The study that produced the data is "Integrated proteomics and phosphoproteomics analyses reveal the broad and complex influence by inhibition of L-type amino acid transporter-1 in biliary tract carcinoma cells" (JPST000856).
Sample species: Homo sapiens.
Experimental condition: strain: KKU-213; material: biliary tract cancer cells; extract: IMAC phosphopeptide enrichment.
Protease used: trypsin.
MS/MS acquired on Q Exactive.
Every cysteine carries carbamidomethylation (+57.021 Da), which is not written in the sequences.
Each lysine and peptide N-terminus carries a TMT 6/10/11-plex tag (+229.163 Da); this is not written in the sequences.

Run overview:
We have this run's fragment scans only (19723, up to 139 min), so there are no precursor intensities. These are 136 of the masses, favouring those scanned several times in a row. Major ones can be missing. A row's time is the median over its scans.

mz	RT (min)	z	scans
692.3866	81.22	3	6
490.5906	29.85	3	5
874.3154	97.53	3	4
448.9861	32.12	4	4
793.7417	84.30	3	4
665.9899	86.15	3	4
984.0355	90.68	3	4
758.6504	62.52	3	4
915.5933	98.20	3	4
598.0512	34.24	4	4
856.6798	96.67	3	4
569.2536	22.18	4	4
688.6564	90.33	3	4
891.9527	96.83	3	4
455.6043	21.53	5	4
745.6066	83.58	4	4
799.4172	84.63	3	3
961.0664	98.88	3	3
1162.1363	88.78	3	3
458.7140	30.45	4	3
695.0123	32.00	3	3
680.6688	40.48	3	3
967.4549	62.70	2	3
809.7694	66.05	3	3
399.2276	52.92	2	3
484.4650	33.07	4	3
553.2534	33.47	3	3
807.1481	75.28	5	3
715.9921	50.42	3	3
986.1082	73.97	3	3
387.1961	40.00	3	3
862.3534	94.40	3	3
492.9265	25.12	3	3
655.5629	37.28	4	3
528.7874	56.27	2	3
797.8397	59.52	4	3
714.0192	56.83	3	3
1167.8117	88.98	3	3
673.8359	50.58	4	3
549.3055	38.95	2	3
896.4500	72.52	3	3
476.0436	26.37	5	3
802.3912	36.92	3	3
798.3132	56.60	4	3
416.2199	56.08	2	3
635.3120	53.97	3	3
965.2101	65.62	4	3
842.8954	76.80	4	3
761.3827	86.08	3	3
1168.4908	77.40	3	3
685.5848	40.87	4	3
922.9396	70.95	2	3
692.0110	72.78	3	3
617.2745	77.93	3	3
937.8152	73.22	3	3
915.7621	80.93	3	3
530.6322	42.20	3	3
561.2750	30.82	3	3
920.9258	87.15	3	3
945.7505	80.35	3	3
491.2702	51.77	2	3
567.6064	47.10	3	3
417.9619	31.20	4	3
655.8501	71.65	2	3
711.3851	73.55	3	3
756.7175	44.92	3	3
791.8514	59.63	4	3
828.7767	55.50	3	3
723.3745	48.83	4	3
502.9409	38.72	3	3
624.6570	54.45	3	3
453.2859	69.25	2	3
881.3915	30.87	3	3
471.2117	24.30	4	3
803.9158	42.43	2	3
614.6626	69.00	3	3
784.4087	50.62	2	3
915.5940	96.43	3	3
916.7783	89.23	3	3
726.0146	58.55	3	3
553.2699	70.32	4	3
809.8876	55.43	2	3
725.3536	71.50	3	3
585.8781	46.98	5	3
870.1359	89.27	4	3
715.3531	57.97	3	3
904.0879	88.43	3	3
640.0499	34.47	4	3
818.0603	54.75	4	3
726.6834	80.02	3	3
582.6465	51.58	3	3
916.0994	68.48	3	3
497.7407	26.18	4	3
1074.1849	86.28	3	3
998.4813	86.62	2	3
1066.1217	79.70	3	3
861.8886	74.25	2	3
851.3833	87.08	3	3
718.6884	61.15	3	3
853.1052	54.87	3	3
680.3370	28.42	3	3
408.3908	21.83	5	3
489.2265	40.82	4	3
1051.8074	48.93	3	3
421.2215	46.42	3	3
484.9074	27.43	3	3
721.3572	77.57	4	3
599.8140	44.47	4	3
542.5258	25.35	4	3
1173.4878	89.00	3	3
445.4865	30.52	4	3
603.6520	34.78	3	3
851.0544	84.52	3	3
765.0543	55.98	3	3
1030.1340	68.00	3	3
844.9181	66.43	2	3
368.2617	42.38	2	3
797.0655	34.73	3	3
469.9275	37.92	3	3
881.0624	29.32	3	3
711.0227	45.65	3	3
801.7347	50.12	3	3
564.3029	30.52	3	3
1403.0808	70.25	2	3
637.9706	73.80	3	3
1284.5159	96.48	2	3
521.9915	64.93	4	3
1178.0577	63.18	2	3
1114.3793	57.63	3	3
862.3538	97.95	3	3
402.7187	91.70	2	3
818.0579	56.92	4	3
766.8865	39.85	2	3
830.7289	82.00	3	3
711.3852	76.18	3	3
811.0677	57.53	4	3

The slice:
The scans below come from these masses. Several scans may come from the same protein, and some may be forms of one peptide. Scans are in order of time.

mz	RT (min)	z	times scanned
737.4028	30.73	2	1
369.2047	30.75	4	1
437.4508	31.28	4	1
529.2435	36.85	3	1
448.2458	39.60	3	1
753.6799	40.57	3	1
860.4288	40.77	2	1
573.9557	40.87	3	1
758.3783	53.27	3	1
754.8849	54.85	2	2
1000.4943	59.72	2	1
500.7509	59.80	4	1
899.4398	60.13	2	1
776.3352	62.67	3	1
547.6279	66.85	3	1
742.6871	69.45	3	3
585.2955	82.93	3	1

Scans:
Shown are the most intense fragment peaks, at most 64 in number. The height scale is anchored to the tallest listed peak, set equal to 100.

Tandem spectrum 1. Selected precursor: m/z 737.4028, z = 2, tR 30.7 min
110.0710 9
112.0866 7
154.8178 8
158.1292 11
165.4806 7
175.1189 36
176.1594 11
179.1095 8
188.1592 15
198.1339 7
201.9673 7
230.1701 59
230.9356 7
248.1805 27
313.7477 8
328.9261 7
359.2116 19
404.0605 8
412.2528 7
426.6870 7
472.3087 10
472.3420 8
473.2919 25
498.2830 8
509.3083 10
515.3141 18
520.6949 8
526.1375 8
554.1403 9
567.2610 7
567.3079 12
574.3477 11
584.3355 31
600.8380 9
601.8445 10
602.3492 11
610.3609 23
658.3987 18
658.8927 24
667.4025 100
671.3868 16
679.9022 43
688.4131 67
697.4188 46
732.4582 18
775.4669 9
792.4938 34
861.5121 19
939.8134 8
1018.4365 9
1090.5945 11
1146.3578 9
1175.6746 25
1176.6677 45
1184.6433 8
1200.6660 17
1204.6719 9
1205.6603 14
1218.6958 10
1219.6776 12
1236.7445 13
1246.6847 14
Ions assigned: imm(R-NH3) at 112.09, y1 at 175.12, intact tag at 230.17, b1 at 359.21, b2-NH3 at 498.28, y6-H3PO4++ at 509.31, b2 at 515.31, b3-H3PO4 at 584.34, prec-H3PO4++ at 688.41, y4-NH3 at 775.47, y4 at 792.49, y5-H3PO4 at 861.51
Candidate: ERS(+79.97)PYKR (prob. 85%); alternatively another sequence or form (prob. 15%)
From: Periphilin-1 (PPHLN1, Q8NEY8)

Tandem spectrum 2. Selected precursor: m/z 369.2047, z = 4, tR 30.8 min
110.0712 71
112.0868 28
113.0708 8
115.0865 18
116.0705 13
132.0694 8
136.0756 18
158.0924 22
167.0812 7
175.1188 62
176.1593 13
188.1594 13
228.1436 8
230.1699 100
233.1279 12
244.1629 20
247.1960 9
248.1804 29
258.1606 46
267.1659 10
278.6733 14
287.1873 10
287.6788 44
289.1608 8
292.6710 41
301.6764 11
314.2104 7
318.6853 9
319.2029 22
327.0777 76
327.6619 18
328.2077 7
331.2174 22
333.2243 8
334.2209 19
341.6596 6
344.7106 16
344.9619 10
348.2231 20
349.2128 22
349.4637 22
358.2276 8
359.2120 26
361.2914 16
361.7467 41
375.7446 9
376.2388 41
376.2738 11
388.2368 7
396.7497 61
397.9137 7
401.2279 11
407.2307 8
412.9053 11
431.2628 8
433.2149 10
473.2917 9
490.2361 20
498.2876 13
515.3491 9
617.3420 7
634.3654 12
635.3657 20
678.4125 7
Ions assigned: imm(R-NH3) at 112.09, imm(Y) at 136.08, y1-NH3 at 158.09, y1 at 175.12, intact tag at 230.17, b2++ at 258.16, b3-H3PO4++ at 292.67, a1 at 331.22, b3++ at 341.66, prec-H3PO4++++ at 344.71, prec-H3PO4++++ M+1 at 344.96, y3++ at 348.22, b1 at 359.21, y4-NH3++ at 388.24, y4++ at 396.75, y5-H3PO4++ at 431.26, b2-NH3 at 498.29, y2-NH3 at 515.35, y3-NH3 at 678.41
Candidate: ERS(+79.97)PYKR (prob. 99%)
From: Periphilin-1 (PPHLN1, Q8NEY8)

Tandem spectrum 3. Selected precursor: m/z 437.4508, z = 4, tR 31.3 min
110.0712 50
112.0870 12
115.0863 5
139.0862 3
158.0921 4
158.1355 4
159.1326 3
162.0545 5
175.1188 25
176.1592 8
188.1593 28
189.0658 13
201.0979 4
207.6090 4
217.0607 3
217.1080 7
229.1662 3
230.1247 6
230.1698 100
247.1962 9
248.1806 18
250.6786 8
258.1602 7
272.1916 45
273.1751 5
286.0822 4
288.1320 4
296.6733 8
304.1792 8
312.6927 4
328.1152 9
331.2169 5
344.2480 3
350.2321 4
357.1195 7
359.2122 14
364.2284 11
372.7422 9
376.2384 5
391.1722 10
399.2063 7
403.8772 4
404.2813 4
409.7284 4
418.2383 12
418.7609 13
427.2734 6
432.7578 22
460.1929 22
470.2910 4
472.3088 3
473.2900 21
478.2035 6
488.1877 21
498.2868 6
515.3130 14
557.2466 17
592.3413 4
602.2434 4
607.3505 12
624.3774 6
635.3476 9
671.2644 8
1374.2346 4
Ions assigned: nothing assigned
Candidate: not identified

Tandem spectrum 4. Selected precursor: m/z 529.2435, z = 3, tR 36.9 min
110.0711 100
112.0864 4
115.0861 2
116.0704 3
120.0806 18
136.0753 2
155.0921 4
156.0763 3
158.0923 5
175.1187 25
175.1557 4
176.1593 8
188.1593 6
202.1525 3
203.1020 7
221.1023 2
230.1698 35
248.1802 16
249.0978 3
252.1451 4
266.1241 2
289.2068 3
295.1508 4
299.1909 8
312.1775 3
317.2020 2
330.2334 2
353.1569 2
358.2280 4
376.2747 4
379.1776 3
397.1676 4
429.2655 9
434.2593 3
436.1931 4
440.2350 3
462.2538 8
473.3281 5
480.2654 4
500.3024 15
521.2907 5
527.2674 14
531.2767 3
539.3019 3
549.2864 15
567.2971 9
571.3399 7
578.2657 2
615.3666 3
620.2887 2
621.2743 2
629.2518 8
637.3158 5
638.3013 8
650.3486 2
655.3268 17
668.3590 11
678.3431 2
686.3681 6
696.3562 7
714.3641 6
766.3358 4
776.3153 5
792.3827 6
Ions assigned: imm(H) at 110.07, imm(R-NH3) at 112.09, imm(F) at 120.08, imm(Y) at 136.08, y1-NH3 at 158.09, y1 at 175.12, intact tag at 230.17, int. HQ at 266.12, y2-NH3 at 295.15, y2 at 312.18, int. HQS at 353.16, b1 at 397.17, y3 at 440.24, b2-H3PO4 at 462.25, y4 at 527.27, b3-H3PO4 at 549.29, b3-H2O at 629.25, y5-H2O at 637.32, y5-NH3 at 638.30, y5 at 655.33, b4-H3PO4 at 696.36, b4-H2O at 776.32, y6 at 792.38
Candidate: S(+79.97)YSFHQSQHR (prob. 60%); alternatively SYS(+79.97)FHQSQHR (prob. 40%)
Too few site-determining ions to place the modification firmly.
From: Periphilin-1 (PPHLN1, Q8NEY8)

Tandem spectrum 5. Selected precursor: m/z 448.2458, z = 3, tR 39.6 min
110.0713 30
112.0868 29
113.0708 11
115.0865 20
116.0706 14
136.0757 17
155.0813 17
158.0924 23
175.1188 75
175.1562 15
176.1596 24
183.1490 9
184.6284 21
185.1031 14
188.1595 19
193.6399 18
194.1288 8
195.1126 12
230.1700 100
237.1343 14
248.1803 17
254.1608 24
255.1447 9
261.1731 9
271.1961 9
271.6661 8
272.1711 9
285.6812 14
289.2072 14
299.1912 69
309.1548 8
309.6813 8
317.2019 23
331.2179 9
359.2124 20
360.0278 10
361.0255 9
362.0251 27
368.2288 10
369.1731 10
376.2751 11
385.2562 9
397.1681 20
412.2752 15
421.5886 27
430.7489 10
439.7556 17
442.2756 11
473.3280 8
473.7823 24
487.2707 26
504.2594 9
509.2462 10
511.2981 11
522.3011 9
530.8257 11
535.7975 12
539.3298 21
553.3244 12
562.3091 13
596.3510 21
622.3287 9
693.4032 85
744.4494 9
Ions assigned: imm(R-NH3) at 112.09, y1-NH3 at 158.09, y1 at 175.12, intact tag at 230.17, int. PGPG at 309.15, y3-NH3 at 368.23, a1 at 369.17, y3 at 385.26, b1 at 397.17, b7-H3PO4++ at 430.75, y4 at 442.28, y9++ at 473.78, y5-NH3 at 522.30, y5 at 539.33, int. PRPGPG at 562.31, y6 at 596.35, a3 at 622.33, y7 at 693.40
Candidate: S(+79.97)PRPGPGPLR (prob. 99%)
From: RelA-associated inhibitor (PPP1R13L, Q8WUF5)

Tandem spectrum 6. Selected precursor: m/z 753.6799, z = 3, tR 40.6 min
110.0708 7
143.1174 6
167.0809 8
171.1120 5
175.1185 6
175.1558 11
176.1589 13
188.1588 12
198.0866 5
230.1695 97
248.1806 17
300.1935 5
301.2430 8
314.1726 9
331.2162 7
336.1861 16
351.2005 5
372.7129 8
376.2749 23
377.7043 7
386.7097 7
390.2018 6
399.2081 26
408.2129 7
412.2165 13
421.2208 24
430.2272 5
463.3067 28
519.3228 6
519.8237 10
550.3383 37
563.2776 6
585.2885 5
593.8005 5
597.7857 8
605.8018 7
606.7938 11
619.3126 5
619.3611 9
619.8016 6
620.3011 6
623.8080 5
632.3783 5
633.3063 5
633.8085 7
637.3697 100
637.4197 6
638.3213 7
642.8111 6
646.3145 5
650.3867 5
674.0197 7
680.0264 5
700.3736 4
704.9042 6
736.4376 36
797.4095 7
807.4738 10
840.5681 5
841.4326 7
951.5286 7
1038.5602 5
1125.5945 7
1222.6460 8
Ions assigned: intact tag at 230.17, b1 at 331.22, b4-H3PO4++ at 336.19, y1 at 376.27, b5-H3PO4++ at 386.71, y2 at 463.31, y3 at 550.34, y4-H2O at 619.36, y4 at 637.37, y5 at 736.44, y6 at 807.47, y8 at 951.53, y9 at 1038.56, y10 at 1125.59, y11 at 1222.65
Candidate: TS(+79.97)RDTS(+79.97)PSSGSAVSSSK (prob. 70%); alternatively TS(+79.97)RDTSPS(+79.97)SGSAVSSSK (prob. 10%); alternatively T(+79.97)SRDTS(+79.97)PSSGSAVSSSK (prob. 5%)
Too few site-determining ions to place the modification firmly.
From: Periphilin-1 (PPHLN1, Q8NEY8)

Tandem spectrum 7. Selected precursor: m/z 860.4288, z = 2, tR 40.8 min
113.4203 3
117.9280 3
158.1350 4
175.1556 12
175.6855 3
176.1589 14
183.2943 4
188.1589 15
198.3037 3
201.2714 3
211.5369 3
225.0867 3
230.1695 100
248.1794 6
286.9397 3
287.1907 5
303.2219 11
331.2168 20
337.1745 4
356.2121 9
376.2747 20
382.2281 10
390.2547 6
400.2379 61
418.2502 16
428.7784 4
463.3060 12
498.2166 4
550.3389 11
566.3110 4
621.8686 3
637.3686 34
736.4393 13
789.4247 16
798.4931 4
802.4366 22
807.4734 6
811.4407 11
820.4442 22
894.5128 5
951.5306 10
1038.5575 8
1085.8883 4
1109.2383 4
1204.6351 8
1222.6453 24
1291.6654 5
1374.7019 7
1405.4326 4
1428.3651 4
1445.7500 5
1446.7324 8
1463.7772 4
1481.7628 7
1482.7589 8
Ions assigned: intact tag at 230.17, a1 at 303.22, b1 at 331.22, y1 at 376.27, b2-H3PO4 at 400.24, y2 at 463.31, b2 at 498.22, y3 at 550.34, y4 at 637.37, y5 at 736.44, y6 at 807.47, prec-H3PO4++ at 811.44, y7 at 894.51, y8 at 951.53, y9 at 1038.56, y11-H2O at 1204.64, y11 at 1222.65, y12-H3PO4 at 1291.67
Candidate: TS(+79.97)PSSGSAVSSSK (prob. 90%); alternatively TSPS(+79.97)SGSAVSSSK (prob. 10%)
Too few site-determining ions to place the modification firmly.
From: Periphilin-1 (PPHLN1, Q8NEY8)

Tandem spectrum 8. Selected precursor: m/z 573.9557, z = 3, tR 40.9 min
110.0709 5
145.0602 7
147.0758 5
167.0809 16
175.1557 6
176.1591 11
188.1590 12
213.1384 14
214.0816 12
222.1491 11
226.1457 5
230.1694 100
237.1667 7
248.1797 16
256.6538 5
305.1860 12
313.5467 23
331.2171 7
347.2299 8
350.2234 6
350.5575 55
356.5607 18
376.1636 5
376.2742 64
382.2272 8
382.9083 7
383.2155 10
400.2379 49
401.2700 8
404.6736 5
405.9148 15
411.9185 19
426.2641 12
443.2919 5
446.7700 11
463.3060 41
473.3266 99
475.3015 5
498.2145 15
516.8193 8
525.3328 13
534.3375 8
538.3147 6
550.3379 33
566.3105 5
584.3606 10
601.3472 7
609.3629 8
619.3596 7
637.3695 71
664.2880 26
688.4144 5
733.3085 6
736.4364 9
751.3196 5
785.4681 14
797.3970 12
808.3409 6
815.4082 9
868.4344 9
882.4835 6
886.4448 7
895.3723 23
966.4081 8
Same neutral mass as scan 7, in a different charge state and at about the same time. Recurring here: scan 7's b1, b2, y1, y2, y3, y4 and y5.
Ions assigned: intact tag at 230.17, b1 at 331.22, y1 at 376.27, b2-H3PO4 at 400.24, y2 at 463.31, b2 at 498.21, y3 at 550.34, y4-H2O at 619.36, y4 at 637.37, b4-H2O at 664.29, y5 at 736.44, b5-H2O at 751.32, b6-H2O at 808.34, b7-H3PO4 at 815.41, b8-H3PO4 at 886.44, b7-H2O at 895.37, b8-H2O at 966.41
Candidate: TS(+79.97)PSSGSAVSSSK (prob. 98%)
From: Periphilin-1 (PPHLN1, Q8NEY8)

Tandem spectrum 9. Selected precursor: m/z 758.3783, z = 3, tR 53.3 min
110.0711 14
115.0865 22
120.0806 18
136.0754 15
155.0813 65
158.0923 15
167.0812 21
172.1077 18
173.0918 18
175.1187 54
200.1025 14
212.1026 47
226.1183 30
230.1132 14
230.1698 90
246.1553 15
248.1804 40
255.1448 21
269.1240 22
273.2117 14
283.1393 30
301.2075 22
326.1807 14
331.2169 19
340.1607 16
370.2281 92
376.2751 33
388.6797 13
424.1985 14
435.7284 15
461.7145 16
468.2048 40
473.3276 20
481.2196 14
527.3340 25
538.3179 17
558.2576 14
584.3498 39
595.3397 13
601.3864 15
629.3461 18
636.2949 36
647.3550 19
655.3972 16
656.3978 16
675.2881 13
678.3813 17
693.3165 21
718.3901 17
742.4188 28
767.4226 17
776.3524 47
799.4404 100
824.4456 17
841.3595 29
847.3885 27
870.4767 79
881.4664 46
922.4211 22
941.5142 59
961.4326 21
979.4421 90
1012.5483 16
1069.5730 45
Ions assigned: int. GP at 155.08, y1-NH3 at 158.09, int. TA at 173.09, y1 at 175.12, int. AGA at 200.10, int. GGP at 212.10, int. PAG at 226.12, int. AGT at 230.11, intact tag at 230.17, y2 at 246.16, int. GGPG at 269.12, a1 at 273.21, int. AGGP at 283.14, b1 at 301.21, b2-H3PO4 at 370.23, b2 at 468.20, y5 at 527.33, b4-H3PO4 at 538.32, y6 at 584.35, b5-H3PO4 at 595.34, b4 at 636.29, b5 at 693.32, y8 at 742.42, b7-H3PO4 at 767.42, b6-H2O at 776.35, y9 at 799.44, b8-H3PO4 at 824.45, b7-H2O at 847.39, y10 at 870.48, b9-H3PO4 at 881.47, b8 at 922.42, y11 at 941.51, b9-H2O at 961.43, b9 at 979.44, y12 at 1012.55, y13 at 1069.57
Candidate: AS(+79.97)PAGTAGGPGAGAAAGGTGPLAAR (prob. 99%)
From: Transcription initiation factor TFIID subunit 10 (TAF10, Q12962)

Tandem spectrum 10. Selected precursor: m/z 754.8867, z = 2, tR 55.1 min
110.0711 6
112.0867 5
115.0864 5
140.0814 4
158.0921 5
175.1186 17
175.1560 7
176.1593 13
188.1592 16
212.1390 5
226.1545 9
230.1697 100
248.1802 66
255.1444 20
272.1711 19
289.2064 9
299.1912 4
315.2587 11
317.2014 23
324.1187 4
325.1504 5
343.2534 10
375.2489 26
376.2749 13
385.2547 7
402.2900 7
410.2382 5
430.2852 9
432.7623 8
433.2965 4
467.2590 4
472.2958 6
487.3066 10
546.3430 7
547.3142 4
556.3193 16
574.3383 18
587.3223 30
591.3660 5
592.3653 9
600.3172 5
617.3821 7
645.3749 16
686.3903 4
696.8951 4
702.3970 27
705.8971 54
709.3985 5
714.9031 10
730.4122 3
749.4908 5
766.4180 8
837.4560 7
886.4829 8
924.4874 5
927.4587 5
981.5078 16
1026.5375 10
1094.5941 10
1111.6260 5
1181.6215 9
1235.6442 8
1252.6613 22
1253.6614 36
Ions assigned: imm(R-NH3) at 112.09, y1-NH3 at 158.09, y1 at 175.12, intact tag at 230.17, y2-NH3 at 255.14, y2 at 272.17, a1 at 289.21, b1 at 317.20, y3 at 385.25, a2 at 402.29, b2 at 430.29, b3 at 487.31, a4 at 546.34, b4 at 574.34, a5 at 617.38, b5 at 645.37, b6 at 702.40, prec-H3PO4++ at 705.90, y7-H3PO4 at 709.40, y8-H3PO4 at 766.42, y9-H3PO4 at 837.46, b8 at 886.48, y10-H3PO4 at 924.49, y11-H3PO4 at 981.51, b10-H3PO4 at 1026.54, y12-H3PO4 at 1094.59
Candidate: SLGSAGPSGT(+79.97)LPR (prob. 90%); alternatively SLGSAGPS(+79.97)GTLPR (prob. 10%)
Too few site-determining ions to place the modification firmly.
From: RelA-associated inhibitor (PPP1R13L, Q8WUF5)

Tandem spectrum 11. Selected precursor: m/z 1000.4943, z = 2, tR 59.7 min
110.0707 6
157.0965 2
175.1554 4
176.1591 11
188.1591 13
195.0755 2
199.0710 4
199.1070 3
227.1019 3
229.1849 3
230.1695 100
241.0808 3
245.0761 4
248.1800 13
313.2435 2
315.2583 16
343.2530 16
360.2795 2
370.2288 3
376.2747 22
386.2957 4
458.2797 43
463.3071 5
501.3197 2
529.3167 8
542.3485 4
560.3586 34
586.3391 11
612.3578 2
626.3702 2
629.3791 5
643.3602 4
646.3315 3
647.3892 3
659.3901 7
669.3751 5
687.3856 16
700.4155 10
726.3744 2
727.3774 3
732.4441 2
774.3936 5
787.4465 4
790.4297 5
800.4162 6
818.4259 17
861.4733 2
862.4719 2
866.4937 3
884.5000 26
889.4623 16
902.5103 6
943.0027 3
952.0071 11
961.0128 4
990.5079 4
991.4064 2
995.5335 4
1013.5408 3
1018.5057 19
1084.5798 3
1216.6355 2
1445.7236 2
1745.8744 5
Ions assigned: int. EP-CO at 199.11, int. EP at 227.10, intact tag at 230.17, a1 at 315.26, b1 at 343.25, y1 at 376.27, b2 at 458.28, y2 at 463.31, a3 at 501.32, b3 at 529.32, y3-H2O at 542.35, y3 at 560.36, b4 at 586.34, y4-H3PO4 at 629.38, a5 at 659.39, b5-H2O at 669.38, b5 at 687.39, y5-H3PO4 at 700.42, y6-H3PO4 at 787.45, a6 at 790.43, b6-H2O at 800.42, b6 at 818.43, a7 at 861.47, a7 M+1 at 862.47, y7-H3PO4 at 884.50, b7 at 889.46, a8 at 990.51, y8-H3PO4 at 1013.54, b8 at 1018.51, y9-H3PO4 at 1084.58
Candidate: IDAGTMAEPSAS(+79.97)PSK (prob. 75%); alternatively IDAGTMAEPS(+79.97)ASPSK (prob. 20%)
Too few site-determining ions to place the modification firmly.
From: Uncharacterized protein C9orf40 (C9orf40, Q8IXQ3)

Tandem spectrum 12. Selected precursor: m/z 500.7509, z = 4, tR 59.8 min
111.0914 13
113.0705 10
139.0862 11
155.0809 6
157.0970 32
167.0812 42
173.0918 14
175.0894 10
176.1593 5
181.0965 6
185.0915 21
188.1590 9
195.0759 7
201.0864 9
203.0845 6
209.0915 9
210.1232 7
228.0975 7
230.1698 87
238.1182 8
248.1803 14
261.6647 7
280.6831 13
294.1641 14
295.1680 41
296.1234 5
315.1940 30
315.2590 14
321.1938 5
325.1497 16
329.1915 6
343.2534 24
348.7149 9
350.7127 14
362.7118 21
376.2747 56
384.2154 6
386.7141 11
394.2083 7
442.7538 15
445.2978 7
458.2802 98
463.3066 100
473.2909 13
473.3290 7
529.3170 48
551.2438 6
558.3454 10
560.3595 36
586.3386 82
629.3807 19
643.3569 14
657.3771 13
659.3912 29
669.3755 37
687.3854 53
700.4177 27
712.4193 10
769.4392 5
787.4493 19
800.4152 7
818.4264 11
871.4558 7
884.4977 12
Ions assigned: int. PS-CO at 157.10, int. PS-H2O at 167.08, int. AE-CO at 173.09, int. MA-CO at 175.09, int. PS at 185.09, int. AE at 201.09, int. MA at 203.08, intact tag at 230.17, y3++ at 280.68, y4-H3PO4++ at 315.19, a1 at 315.26, b1 at 343.25, y5-H3PO4++ at 350.71, y1 at 376.27, y7-H3PO4++ at 442.75, y2-H2O at 445.30, b2 at 458.28, y2 at 463.31, b3 at 529.32, a4 at 558.35, y3 at 560.36, b4 at 586.34, y4-H3PO4 at 629.38, a5 at 659.39, b5-H2O at 669.38, b5 at 687.39, y5-H3PO4 at 700.42, y6-H3PO4 at 787.45, b6-H2O at 800.42, b6 at 818.43, b7-H2O at 871.46, y7-H3PO4 at 884.50
Candidate: IDAGTMAEPSAS(+79.97)PSK (prob. 99%)
From: Uncharacterized protein C9orf40 (C9orf40, Q8IXQ3)

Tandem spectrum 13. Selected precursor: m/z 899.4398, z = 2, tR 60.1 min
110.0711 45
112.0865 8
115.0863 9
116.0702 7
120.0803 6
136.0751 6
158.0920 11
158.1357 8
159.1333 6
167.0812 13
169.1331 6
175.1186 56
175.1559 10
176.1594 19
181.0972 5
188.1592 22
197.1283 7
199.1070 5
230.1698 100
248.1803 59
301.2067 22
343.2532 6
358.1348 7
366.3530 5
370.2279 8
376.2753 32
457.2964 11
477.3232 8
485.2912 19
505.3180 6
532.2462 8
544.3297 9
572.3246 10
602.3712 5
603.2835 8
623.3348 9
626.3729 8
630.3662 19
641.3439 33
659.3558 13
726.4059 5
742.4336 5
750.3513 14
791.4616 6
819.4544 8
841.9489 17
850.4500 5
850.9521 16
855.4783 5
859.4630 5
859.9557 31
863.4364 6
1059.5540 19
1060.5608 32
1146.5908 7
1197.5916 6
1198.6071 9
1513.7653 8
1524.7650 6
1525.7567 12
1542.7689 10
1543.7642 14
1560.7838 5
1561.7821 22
Ions assigned: nothing assigned
Candidate: no peptide assigned

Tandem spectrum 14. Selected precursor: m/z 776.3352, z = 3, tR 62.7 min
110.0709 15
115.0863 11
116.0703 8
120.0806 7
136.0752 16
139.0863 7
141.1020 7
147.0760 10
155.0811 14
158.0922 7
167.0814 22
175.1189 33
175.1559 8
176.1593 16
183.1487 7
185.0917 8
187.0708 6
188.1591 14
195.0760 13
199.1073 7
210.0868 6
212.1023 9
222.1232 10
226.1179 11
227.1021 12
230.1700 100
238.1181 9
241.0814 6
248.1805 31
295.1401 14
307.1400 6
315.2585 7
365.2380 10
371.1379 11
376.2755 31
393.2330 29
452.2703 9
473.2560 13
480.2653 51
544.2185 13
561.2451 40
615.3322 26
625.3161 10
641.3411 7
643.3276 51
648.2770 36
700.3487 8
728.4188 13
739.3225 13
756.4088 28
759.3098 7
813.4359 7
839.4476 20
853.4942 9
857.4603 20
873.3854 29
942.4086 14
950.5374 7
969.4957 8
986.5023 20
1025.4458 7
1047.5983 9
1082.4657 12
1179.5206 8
Ions assigned: imm(Y) at 136.08, int. PG at 155.08, y1-NH3 at 158.09, int. SP-H2O at 167.08, y1 at 175.12, int. SP at 185.09, int. EP-CO at 199.11, int. PQ at 226.12, int. EP at 227.10, intact tag at 230.17, a1 at 365.24, b1 at 393.23, a2 at 452.27, b2 at 480.27, y4-NH3 at 544.22, y4 at 561.25, a3 at 615.33, b3-H2O at 625.32, b3 at 643.33, y5 at 648.28, a4 at 728.42, b4 at 756.41, y6-NH3 at 759.31, b5-H2O at 839.45, b5 at 857.46, y7 at 873.39, y8-H3PO4 at 942.41, b6 at 986.50
Candidate: YSYLTEPGM(+15.99)S(+79.97)PQSPCER (prob. 99%)
From: Isoform 3 of Ankyrin-3 (ANK3, Q12955-5) (or a close relative)

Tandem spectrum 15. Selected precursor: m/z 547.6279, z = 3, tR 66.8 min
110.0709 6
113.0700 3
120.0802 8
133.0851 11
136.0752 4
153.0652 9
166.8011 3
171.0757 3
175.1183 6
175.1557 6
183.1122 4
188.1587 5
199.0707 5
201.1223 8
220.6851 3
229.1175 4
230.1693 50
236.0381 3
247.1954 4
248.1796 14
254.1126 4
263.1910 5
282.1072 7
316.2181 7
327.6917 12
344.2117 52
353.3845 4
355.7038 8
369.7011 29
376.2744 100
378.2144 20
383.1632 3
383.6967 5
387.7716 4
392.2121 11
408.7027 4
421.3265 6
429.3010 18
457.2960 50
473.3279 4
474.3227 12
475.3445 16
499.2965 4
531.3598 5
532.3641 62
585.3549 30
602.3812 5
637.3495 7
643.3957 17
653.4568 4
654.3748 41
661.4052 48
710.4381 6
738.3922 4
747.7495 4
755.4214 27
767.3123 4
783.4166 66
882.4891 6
Ions assigned: int. EV-CO at 201.12, int. EV at 229.12, intact tag at 230.17, a1 at 316.22, b1 at 344.21, y1 at 376.27, a2 at 429.30, b2 at 457.30, y2 at 475.34, y3 at 532.36, b3 at 585.35, y4-H2O at 643.40, b4-H3PO4 at 654.37, y4 at 661.41, b5-H3PO4 at 783.42, b6-H3PO4 at 882.49
Candidate: NLQS(+79.97)EVEGVK (prob. 99%)
From: Vesicle-associated membrane protein 8 (VAMP8, Q9BV40)

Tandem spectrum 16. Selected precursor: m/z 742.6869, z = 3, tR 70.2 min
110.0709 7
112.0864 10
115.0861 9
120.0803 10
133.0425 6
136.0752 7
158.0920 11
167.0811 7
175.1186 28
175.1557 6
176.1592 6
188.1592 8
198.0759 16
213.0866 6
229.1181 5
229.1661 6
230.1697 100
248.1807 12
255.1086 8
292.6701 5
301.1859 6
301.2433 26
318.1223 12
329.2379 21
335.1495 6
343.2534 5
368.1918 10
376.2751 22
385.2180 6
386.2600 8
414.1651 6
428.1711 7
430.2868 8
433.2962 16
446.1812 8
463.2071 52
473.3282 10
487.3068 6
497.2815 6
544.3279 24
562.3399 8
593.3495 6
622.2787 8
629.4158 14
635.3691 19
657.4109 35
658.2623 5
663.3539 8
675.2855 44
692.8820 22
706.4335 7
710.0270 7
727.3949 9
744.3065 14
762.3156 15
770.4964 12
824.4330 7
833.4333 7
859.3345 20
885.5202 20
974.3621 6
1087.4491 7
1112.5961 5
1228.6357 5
Ions assigned: imm(R-NH3) at 112.09, imm(C(cam)) at 133.04, y1-NH3 at 158.09, y1 at 175.12, int. PD at 213.09, int. LD at 229.12, intact tag at 230.17, a1 at 301.24, y2-NH3 at 318.12, b1 at 329.24, y2 at 335.15, int. LDR at 385.22, b2 at 430.29, y3-NH3 at 446.18, y3 at 463.21, b3 at 487.31, b4 at 544.33, y10-H3PO4++ at 622.28, a5 at 629.42, b10++ at 635.37, b5 at 657.41, y5-NH3 at 658.26, y5 at 675.29, b11++ at 692.88, prec-H3PO4+++ at 710.03, b12-H3PO4++ at 727.39, y6-H3PO4 at 744.31, b6 at 770.50, b14-H3PO4++ at 833.43, y7-H3PO4 at 859.33, b7 at 885.52, y8-H3PO4 at 974.36, y9-H3PO4 at 1087.45
Candidate: VTGGLLDRLDDS(+79.97)PDQCR (prob. 99%)
From: Isoform 3 of Ankyrin-3 (ANK3, Q12955-5) (or a close relative)

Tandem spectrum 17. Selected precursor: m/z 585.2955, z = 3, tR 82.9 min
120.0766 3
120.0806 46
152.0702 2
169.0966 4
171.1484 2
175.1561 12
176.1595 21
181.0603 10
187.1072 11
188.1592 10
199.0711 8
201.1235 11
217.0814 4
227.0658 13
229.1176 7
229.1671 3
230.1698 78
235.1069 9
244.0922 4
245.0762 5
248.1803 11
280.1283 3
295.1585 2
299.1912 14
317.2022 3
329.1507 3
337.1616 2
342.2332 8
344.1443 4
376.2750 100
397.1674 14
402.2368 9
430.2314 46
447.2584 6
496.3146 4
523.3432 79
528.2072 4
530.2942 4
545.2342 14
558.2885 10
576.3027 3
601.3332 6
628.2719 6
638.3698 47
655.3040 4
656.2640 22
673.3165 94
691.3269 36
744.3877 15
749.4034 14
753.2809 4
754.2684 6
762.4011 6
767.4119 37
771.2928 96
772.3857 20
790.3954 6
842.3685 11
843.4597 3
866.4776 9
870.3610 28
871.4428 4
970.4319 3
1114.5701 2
Ions assigned: nothing assigned
Candidate: none found

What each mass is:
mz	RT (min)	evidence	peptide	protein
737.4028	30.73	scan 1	ERS(+79.97)PYKR	PPHLN1
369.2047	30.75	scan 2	ERS(+79.97)PYKR	PPHLN1
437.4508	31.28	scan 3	unlabelled	-
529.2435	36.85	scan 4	S(+79.97)YSFHQSQHR (site uncertain)	PPHLN1
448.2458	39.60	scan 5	S(+79.97)PRPGPGPLR	PPP1R13L
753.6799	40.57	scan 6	TS(+79.97)RDTS(+79.97)PSSGSAVSSSK (site uncertain)	PPHLN1
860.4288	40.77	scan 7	TS(+79.97)PSSGSAVSSSK (site uncertain)	PPHLN1
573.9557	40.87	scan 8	TS(+79.97)PSSGSAVSSSK	PPHLN1
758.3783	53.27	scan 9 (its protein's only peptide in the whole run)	AS(+79.97)PAGTAGGPGAGAAAGGTGPLAAR	TAF10 (rests on one peptide)
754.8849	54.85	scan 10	SLGSAGPSGT(+79.97)LPR (site uncertain)	PPP1R13L
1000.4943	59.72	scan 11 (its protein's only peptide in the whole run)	IDAGTMAEPSAS(+79.97)PSK (site uncertain)	C9orf40 (rests on one peptide)
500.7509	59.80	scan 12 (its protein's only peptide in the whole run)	IDAGTMAEPSAS(+79.97)PSK	C9orf40 (rests on one peptide)
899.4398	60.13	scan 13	unlabelled	-
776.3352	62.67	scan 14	YSYLTEPGM(+15.99)S(+79.97)PQSPCER	ANK3 (or a close relative)
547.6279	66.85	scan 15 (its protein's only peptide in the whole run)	NLQS(+79.97)EVEGVK	VAMP8 (rests on one peptide)
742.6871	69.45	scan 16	VTGGLLDRLDDS(+79.97)PDQCR	ANK3 (or a close relative)
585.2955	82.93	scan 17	unlabelled	-

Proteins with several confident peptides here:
- Scans 1, 2, 4, 6, 7 and 8: 4 peptides of Periphilin-1 (PPHLN1, Q8NEY8). These scans cover residues 119-125, 161-170 and 200-216 of its 458 residues.
- Scans 5 and 10: 2 peptides of RelA-associated inhibitor (PPP1R13L, Q8WUF5). These scans cover residues 158-167 and 332-344 of its 828 residues.
- Scans 14 and 16: 2 peptides of Isoform 3 of Ankyrin-3 (ANK3, Q12955-5). These scans cover residues 1454-1470 and 1702-1718 of its 1861 residues. Each could also come from a close relative.